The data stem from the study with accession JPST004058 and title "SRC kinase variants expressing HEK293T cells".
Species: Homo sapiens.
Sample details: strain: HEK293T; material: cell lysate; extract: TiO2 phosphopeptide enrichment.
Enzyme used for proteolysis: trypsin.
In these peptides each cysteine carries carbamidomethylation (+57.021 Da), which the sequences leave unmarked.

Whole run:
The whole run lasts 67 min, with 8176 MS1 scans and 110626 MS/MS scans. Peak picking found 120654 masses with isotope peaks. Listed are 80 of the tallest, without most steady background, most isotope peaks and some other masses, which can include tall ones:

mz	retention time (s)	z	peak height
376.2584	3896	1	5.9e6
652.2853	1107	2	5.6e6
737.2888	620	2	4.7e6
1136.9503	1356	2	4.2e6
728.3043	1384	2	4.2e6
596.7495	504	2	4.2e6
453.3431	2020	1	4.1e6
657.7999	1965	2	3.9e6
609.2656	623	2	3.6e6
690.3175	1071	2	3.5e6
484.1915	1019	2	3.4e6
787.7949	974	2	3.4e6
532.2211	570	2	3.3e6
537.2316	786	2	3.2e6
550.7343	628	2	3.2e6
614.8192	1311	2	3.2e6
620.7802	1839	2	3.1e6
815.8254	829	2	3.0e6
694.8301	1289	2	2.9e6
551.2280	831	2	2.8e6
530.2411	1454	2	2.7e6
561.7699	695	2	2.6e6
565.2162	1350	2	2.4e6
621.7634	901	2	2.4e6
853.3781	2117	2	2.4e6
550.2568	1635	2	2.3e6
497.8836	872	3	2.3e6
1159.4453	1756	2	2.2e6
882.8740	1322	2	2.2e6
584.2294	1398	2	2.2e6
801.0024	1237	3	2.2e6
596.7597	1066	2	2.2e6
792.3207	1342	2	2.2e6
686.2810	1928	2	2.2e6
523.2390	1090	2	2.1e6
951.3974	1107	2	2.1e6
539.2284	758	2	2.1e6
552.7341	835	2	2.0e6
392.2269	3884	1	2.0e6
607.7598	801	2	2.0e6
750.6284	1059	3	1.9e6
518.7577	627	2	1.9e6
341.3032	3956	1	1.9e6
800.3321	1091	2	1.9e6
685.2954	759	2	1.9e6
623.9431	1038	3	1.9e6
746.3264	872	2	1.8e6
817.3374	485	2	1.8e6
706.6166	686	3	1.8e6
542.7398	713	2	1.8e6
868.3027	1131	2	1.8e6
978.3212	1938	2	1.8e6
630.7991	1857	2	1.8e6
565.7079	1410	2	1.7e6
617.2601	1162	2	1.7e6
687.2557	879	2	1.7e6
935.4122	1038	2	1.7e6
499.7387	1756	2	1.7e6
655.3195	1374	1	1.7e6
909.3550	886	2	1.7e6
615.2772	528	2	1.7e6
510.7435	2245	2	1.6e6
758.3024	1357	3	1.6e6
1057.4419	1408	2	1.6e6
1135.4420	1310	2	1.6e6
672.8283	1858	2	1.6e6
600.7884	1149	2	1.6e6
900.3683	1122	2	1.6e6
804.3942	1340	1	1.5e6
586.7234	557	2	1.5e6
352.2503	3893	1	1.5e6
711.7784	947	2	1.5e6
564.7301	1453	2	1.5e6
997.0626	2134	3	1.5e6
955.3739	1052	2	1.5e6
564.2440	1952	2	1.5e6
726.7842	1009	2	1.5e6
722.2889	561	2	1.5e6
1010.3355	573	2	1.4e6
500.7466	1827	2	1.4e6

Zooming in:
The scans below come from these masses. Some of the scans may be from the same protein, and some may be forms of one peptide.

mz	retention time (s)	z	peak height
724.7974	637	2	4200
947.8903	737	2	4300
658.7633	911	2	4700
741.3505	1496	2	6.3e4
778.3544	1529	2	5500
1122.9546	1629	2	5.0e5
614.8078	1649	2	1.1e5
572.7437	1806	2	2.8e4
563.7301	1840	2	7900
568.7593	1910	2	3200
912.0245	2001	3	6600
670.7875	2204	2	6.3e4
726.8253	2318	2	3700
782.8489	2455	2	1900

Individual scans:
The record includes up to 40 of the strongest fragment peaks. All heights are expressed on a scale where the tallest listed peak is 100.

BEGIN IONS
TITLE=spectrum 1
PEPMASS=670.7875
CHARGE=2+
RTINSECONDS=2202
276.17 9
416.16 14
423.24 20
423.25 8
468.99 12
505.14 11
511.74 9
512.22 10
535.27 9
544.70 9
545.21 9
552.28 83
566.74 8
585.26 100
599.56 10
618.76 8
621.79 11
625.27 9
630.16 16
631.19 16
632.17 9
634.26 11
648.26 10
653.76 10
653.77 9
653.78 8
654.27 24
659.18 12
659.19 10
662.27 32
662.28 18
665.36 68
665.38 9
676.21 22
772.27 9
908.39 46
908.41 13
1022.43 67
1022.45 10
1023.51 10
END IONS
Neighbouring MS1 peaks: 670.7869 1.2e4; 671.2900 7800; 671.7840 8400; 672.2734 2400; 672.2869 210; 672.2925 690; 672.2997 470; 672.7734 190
Peptide candidates: {"GNFNY(ph)IEFTR": "99%"}
Protein: Myosin regulatory light chain 12A (MYL12A, P19105) (or a close relative)
Peak annotations: 276.17 = y2; 416.16 = b4-NH3; 423.24 = y3; 552.28 = y4; 585.26 = y8²⁺; 659.19 = b5-NH3; 662.27 = prec-NH3²⁺; 665.36 = y5; 676.21 = b5; 772.27 = b6-NH3; 908.39 = y6; 1022.43 = y7

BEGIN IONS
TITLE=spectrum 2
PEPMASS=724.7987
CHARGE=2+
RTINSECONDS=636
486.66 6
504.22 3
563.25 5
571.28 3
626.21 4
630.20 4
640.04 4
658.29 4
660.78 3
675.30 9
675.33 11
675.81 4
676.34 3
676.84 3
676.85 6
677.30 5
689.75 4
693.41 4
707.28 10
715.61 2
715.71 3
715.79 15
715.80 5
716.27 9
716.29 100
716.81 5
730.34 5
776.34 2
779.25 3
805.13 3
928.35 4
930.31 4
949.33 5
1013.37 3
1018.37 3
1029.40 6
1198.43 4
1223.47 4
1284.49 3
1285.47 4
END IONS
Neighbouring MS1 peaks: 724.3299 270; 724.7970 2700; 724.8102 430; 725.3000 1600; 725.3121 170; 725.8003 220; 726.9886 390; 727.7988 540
Peptide candidates: {"QPGHTNY(ph)SSYSK": "70%", "QPGHTNYSSY(ph)SK": "5%"}
Protein: Retinoic acid-induced protein 1 (RAI1, Q7Z5J4), if the peptide is right
Peak annotations for the first candidate: 504.22 = b5-NH3; 571.28 = y5; 675.81 = prec-H3PO4²⁺; 715.79 = prec-H2O²⁺; 716.29 = prec-NH3²⁺; 928.35 = y7; 1029.40 = y8; 1198.43 = b10-NH3; 1223.47 = y10; 1284.49 = b11-H2O; 1285.47 = b11-NH3

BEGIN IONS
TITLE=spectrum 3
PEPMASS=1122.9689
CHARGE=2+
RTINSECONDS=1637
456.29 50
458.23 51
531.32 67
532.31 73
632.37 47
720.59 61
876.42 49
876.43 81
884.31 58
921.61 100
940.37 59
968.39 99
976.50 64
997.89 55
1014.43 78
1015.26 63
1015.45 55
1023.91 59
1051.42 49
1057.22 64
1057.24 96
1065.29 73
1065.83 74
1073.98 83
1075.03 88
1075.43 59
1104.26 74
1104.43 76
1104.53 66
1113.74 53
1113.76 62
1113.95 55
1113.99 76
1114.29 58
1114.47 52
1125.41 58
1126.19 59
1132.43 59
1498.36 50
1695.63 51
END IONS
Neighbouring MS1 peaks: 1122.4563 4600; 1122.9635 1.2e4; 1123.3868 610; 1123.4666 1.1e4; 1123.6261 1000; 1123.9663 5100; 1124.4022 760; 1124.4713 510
Peptide candidates: {"TVQEES(ph)EEEEVDETGVEVK": "70%"}
Protein: Nascent polypeptide-associated complex subunit alpha (NACA, Q13765) (or a close relative), if the peptide is right
Peak annotations: 456.29 = y4-H2O; 458.23 = b4; 531.32 = y5; 632.37 = y6; 876.43 = y8; 1073.98 = prec-H3PO4²⁺; 1104.53 = y10; 1113.95 = prec-H2O²⁺; 1114.47 = prec-NH3²⁺

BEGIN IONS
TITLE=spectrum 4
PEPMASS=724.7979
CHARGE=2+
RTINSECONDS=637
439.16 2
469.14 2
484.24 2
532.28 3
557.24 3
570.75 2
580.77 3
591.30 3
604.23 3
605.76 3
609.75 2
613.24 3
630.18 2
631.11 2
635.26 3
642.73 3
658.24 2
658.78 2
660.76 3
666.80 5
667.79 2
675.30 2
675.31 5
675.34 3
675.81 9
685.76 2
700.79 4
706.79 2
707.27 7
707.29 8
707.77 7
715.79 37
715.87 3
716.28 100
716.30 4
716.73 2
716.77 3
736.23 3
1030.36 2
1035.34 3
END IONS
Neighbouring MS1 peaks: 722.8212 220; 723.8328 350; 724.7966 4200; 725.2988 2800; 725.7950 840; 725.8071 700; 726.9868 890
Peptide candidates: {"QPGHTNY(ph)SSYSK": "25%", "QPGHT(ph)NYSSYSK": "10%", "QPGHTNYS(ph)SYSK": "10%"}
Protein: Retinoic acid-induced protein 1 (RAI1, Q7Z5J4), if the peptide is right
Peak annotations for the first candidate: 484.24 = y4; 642.73 = b11-H2O²⁺; 660.76 = y11²⁺; 675.81 = prec-H3PO4²⁺; 715.79 = prec-H2O²⁺; 716.28 = prec-NH3²⁺; 1035.34 = b9-NH3

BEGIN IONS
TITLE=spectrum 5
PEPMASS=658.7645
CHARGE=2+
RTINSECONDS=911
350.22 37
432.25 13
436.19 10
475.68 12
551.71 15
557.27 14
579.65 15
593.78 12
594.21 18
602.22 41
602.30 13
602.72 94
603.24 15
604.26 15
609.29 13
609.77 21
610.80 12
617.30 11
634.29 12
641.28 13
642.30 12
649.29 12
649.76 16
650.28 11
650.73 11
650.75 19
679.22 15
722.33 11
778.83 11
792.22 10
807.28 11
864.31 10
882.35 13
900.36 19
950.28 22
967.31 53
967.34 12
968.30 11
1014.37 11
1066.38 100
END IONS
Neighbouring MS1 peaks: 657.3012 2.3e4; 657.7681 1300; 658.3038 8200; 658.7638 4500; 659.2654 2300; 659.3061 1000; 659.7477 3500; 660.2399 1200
Peptide candidates: {"IHVCQY(ph)CEK": "99%"}
Protein: Zinc finger protein 131 (ZNF131, P52739)
Peak annotations: 350.22 = b3; 436.19 = y3; 602.22 = y8²⁺; 609.77 = prec-H3PO4²⁺; 649.76 = prec-H2O²⁺; 679.22 = y4; 807.28 = y5; 864.31 = b6-NH3; 950.28 = y6-NH3; 967.31 = y6; 1066.38 = y7

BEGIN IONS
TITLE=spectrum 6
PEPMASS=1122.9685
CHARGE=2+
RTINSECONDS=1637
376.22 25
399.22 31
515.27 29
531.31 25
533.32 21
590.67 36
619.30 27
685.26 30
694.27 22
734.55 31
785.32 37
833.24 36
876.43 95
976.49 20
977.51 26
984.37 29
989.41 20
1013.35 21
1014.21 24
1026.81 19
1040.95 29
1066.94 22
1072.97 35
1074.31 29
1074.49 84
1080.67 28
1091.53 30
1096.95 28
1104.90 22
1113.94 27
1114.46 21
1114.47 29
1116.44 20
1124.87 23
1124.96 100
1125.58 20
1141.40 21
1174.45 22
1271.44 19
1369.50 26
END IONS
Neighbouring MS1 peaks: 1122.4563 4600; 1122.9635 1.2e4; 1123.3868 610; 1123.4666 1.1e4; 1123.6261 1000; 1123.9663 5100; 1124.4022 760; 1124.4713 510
Peptide candidates: {"TVQEES(ph)EEEEVDETGVEVK": "35%", "T(ph)VQEESEEEEVDETGVEVK": "25%"}
Protein: Nascent polypeptide-associated complex subunit alpha (NACA, Q13765) (or a close relative), if the peptide is right
Peak annotations for the first candidate: 531.31 = y5; 785.32 = b7-H3PO4; 876.43 = y8; 1114.46 = prec-NH3²⁺; 1141.40 = b9; 1369.50 = b11

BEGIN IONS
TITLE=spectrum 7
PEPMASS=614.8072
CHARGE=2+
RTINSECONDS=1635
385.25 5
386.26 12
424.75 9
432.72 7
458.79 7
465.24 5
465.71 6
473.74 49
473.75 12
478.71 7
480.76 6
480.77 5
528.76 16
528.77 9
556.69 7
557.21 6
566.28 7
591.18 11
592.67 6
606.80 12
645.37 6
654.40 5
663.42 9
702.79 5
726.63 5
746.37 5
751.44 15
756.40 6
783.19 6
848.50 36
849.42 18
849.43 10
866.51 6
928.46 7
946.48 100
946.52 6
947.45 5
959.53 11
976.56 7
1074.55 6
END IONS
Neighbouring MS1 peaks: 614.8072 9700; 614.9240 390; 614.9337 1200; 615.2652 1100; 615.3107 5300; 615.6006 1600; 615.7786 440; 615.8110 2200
Peptide candidates: {"GPQPPTVS(ph)PIR": "90%", "GPQPPT(ph)VSPIR": "10%"}
Protein: 28S rRNA (cytosine(4447)-C(5))-methyltransferase (NOP2, P46087)
Peak annotations for the first candidate: 385.25 = y3; 424.75 = y8-H3PO4²⁺; 473.74 = y8²⁺; 528.76 = y9-H2O²⁺; 654.40 = y6-H3PO4; 746.37 = b8-H3PO4; 751.44 = y7-H3PO4; 848.50 = y8-H3PO4; 849.43 = y7; 928.46 = y8-H2O; 946.48 = y8; 976.56 = y9-H3PO4; 1074.55 = y9

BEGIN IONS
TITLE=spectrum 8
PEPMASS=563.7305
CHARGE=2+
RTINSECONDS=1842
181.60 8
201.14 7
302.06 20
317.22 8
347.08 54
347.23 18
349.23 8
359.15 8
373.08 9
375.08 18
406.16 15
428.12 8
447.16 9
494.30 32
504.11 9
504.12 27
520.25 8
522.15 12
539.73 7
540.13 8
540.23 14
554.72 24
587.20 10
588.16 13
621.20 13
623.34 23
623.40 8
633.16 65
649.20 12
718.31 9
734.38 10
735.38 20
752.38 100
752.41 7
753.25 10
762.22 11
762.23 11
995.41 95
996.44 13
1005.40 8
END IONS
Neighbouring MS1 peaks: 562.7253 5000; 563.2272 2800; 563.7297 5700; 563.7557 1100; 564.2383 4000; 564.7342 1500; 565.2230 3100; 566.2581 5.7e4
Peptide candidates: {"MY(ph)EEFLSK": "99%"}
Protein: cAMP-dependent protein kinase type I-beta regulatory subunit (PRKAR1B, P31321) (or a close relative)
Peak annotations: 347.08 = a2; 347.23 = y3; 373.08 = int Y(ph)E; 375.08 = b2; 406.16 = int EEF; 494.30 = y4; 504.12 = b3; 554.72 = prec-H2O²⁺; 623.34 = y5; 633.16 = b4; 734.38 = y6-H2O; 752.38 = y6; 762.22 = b5-H2O; 995.41 = y7

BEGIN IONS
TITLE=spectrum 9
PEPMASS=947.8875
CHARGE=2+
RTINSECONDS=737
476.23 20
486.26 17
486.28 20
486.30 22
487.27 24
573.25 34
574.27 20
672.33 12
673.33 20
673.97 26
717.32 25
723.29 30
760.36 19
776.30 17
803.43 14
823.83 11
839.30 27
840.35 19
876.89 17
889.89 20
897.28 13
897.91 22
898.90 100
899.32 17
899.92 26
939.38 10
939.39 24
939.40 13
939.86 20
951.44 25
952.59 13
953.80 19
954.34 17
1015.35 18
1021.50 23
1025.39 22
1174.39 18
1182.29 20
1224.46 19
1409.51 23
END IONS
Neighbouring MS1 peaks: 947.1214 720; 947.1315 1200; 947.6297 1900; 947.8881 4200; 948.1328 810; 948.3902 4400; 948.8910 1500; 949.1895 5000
Peptide candidates: {"KAEEDPEAADS(ph)GEPQNK": "90%"}
Protein: Telomeric repeat-binding factor 2-interacting protein 1 (TERF2IP, Q9NYB0)
Peak annotations: 486.26 = y4; 573.25 = b5; 672.33 = y6; 898.90 = prec-H3PO4²⁺; 939.38 = prec-NH3²⁺; 954.34 = y8; 1025.39 = y9; 1409.51 = b13

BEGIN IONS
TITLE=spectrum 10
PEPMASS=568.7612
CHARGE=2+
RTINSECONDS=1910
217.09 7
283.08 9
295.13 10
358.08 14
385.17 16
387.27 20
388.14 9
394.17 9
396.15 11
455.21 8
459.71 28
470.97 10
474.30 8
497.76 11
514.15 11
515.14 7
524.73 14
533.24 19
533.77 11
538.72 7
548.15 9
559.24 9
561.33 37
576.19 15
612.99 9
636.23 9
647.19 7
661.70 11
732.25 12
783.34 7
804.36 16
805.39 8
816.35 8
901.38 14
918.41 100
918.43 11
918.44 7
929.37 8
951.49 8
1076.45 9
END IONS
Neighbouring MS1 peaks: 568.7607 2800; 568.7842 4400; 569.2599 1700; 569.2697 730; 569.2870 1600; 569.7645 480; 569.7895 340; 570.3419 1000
Peptide candidates: {"AFNY(ph)SSVLR": "99%"}
Protein: Zinc finger protein 845 (ZNF845, Q96IR2)
Peak annotations: 358.08 = int NY(ph); 387.27 = y3; 394.17 = y6-NH3²⁺; 459.71 = y7²⁺; 474.30 = y4; 524.73 = y8-NH3²⁺; 533.24 = y8²⁺; 561.33 = y5; 576.19 = b4; 732.25 = b6-H2O; 804.36 = y6; 901.38 = y7-NH3; 918.41 = y7

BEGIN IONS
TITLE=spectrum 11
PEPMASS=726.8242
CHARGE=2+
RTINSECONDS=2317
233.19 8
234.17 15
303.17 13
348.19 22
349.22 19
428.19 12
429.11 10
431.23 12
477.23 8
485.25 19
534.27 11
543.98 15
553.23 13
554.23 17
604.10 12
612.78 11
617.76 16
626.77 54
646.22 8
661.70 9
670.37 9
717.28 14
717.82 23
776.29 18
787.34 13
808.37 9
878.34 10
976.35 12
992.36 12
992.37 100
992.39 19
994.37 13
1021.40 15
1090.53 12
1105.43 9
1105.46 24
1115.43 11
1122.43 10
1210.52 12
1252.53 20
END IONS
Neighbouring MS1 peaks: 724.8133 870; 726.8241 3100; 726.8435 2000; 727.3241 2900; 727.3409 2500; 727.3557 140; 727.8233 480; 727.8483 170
Peptide candidates: {"SLFIDTY(ph)SDVGR": "90%"}
Protein: F-box only protein 3 (FBXO3, Q9UK99)
Peak annotations: 348.19 = b3; 477.23 = int FIDT; 553.23 = y9²⁺; 617.76 = y10-H2O²⁺; 626.77 = y10²⁺; 717.82 = prec-H2O²⁺; 776.29 = y6; 992.37 = y8; 1105.46 = y9; 1252.53 = y10

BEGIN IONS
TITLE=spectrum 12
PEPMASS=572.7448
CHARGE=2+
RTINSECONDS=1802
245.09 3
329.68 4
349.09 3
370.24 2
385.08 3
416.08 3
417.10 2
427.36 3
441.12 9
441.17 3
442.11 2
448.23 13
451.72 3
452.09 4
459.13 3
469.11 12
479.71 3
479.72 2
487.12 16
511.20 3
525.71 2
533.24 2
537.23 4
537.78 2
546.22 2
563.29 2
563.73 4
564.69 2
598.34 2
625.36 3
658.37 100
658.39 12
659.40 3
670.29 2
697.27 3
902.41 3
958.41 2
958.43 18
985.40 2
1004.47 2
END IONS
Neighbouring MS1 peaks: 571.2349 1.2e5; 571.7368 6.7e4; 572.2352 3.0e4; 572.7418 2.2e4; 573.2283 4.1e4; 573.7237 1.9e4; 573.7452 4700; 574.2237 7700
Peptide candidates: {"ADGY(ph)PIWSR": "99%"}
Protein: Telomeric repeat-binding factor 2-interacting protein 1 (TERF2IP, Q9NYB0)
Peak annotations: 329.68 = y5²⁺; 448.23 = y3; 459.13 = a4; 469.11 = b4-H2O; 479.71 = y7²⁺; 487.12 = b4; 511.20 = int GY(ph)PI; 537.23 = y8²⁺; 563.73 = prec-H2O²⁺; 658.37 = y5; 958.43 = y7

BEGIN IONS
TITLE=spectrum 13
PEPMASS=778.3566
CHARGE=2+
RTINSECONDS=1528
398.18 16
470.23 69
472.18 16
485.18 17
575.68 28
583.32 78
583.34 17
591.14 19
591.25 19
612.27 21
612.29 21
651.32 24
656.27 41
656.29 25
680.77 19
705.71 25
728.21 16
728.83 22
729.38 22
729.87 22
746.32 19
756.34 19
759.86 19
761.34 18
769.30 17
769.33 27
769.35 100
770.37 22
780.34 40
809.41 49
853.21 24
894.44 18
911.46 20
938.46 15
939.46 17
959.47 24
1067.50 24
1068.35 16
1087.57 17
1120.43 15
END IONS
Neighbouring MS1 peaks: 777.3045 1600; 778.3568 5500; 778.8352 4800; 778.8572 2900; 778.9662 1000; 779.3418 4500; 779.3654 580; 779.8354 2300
Peptide candidates: {"RTPDLPEEEY(ph)VK": "90%"}
Protein: Telomeric repeat-binding factor 2-interacting protein 1 (TERF2IP, Q9NYB0)
Peak annotations: 470.23 = b4; 472.18 = y3-NH3; 583.32 = b5; 729.38 = prec-H3PO4²⁺; 729.87 = prec-H3PO4²⁺ M+1; 769.35 = prec-H2O²⁺; 809.41 = b7; 938.46 = b8; 939.46 = b8 M+1; 1067.50 = b9

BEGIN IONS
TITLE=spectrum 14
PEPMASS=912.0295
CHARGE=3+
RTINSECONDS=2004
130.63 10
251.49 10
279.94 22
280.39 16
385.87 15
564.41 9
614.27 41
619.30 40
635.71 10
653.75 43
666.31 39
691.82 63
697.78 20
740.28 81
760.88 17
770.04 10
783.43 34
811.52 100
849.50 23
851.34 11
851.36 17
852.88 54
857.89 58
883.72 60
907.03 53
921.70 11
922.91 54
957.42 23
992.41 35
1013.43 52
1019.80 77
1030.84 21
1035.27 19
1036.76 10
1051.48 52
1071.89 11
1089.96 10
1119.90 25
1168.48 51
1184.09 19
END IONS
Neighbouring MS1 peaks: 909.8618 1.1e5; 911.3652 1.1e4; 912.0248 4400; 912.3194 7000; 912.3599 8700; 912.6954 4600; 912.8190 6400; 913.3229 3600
Peptide candidates: unassigned

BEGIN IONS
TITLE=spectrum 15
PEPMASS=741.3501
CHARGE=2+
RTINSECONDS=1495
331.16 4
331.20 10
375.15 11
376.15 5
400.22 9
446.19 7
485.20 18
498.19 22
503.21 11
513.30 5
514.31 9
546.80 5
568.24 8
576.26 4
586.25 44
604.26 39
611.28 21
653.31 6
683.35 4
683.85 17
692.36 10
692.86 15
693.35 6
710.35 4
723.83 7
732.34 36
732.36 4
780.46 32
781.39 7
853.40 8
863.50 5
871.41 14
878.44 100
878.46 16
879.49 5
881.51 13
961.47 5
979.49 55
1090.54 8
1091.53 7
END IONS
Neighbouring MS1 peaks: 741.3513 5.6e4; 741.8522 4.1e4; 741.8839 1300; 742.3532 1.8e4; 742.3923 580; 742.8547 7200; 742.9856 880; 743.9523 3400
Peptide candidates: {"GTDTQTPAVLS(ph)PSK": "90%", "GTDTQTPAVLSPS(ph)K": "5%"}
Protein: 28S rRNA (cytosine(4447)-C(5))-methyltransferase (NOP2, P46087)
Peak annotations for the first candidate: 331.16 = int TQT; 331.20 = y3; 375.15 = b4; 400.22 = y4-H3PO4; 446.19 = int TDTQ; 485.20 = b5-H2O; 498.19 = y4; 503.21 = b5; 513.30 = y5-H3PO4; 576.26 = a6; 586.25 = b6-H2O; 604.26 = b6; 611.28 = y5; 653.31 = y12-H2O²⁺; 692.36 = prec-H3PO4²⁺; 692.86 = prec-H3PO4²⁺ M+1; 710.35 = y6; 732.34 = prec-H2O²⁺; 780.46 = y8-H3PO4; 781.39 = y7; 853.40 = b9-H2O; 871.41 = b9; 878.44 = y8; 881.51 = y9-H3PO4; 961.47 = y9-H2O; 979.49 = y9

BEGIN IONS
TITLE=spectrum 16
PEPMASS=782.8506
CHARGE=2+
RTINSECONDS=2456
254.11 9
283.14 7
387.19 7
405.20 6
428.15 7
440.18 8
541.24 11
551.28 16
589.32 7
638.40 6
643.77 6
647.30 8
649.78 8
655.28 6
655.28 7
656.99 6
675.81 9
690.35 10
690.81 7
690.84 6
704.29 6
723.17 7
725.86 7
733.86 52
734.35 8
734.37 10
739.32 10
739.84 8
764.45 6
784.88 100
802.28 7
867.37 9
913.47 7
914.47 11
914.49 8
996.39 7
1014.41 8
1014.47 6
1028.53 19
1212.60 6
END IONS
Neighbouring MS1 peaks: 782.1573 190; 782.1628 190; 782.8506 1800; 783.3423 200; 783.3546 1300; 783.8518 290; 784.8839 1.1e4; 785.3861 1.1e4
Peptide candidates: {"SPAS(ph)DTYIVFGEAK": "40%", "SPASDT(ph)YIVFGEAK": "25%", "SPASDTY(ph)IVFGEAK": "20%"}
Protein: Nascent polypeptide-associated complex subunit alpha (NACA, Q13765)
Peak annotations for the first candidate: 387.19 = y4-NH3; 440.18 = b5-H3PO4; 551.28 = y5; 655.28 = y11²⁺; 690.35 = y13-H3PO4²⁺; 690.81 = y12²⁺; 704.29 = b7-H3PO4; 733.86 = prec-H3PO4²⁺; 739.32 = y13²⁺; 802.28 = b7; 996.39 = b9-H2O; 1014.41 = b9

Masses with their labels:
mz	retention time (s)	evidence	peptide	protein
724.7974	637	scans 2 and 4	QPGHTNY(ph)SSYSK (uncertain)	RAI1, if the peptide is right
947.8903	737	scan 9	KAEEDPEAADS(ph)GEPQNK	TERF2IP
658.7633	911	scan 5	IHVCQY(ph)CEK	ZNF131
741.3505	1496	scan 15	GTDTQTPAVLS(ph)PSK (site uncertain)	NOP2
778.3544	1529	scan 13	RTPDLPEEEY(ph)VK	TERF2IP
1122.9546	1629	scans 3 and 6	TVQEES(ph)EEEEVDETGVEVK (uncertain)	NACA (or a close relative), if the peptide is right
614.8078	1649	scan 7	GPQPPTVS(ph)PIR (site uncertain)	NOP2
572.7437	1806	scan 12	ADGY(ph)PIWSR	TERF2IP
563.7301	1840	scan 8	MY(ph)EEFLSK	PRKAR1B (or a close relative)
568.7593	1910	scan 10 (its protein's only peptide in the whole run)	AFNY(ph)SSVLR	ZNF845 (rests on one peptide)
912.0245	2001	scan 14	unlabelled	-
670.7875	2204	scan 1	GNFNY(ph)IEFTR	MYL12A (or a close relative)
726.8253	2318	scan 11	SLFIDTY(ph)SDVGR	FBXO3
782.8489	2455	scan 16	SPAS(ph)DTYIVFGEAK (site uncertain)	NACA

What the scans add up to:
- Scans 7 and 15: 2 peptides of 28S rRNA (cytosine(4447)-C(5))-methyltransferase (NOP2, P46087). These scans cover residues 722-735 and 779-789 of its 812 residues.
- Scans 9, 12 and 13: 3 peptides of Telomeric repeat-binding factor 2-interacting protein 1 (TERF2IP, Q9NYB0). These scans cover residues 212-240 and 356-364 of its 399 residues.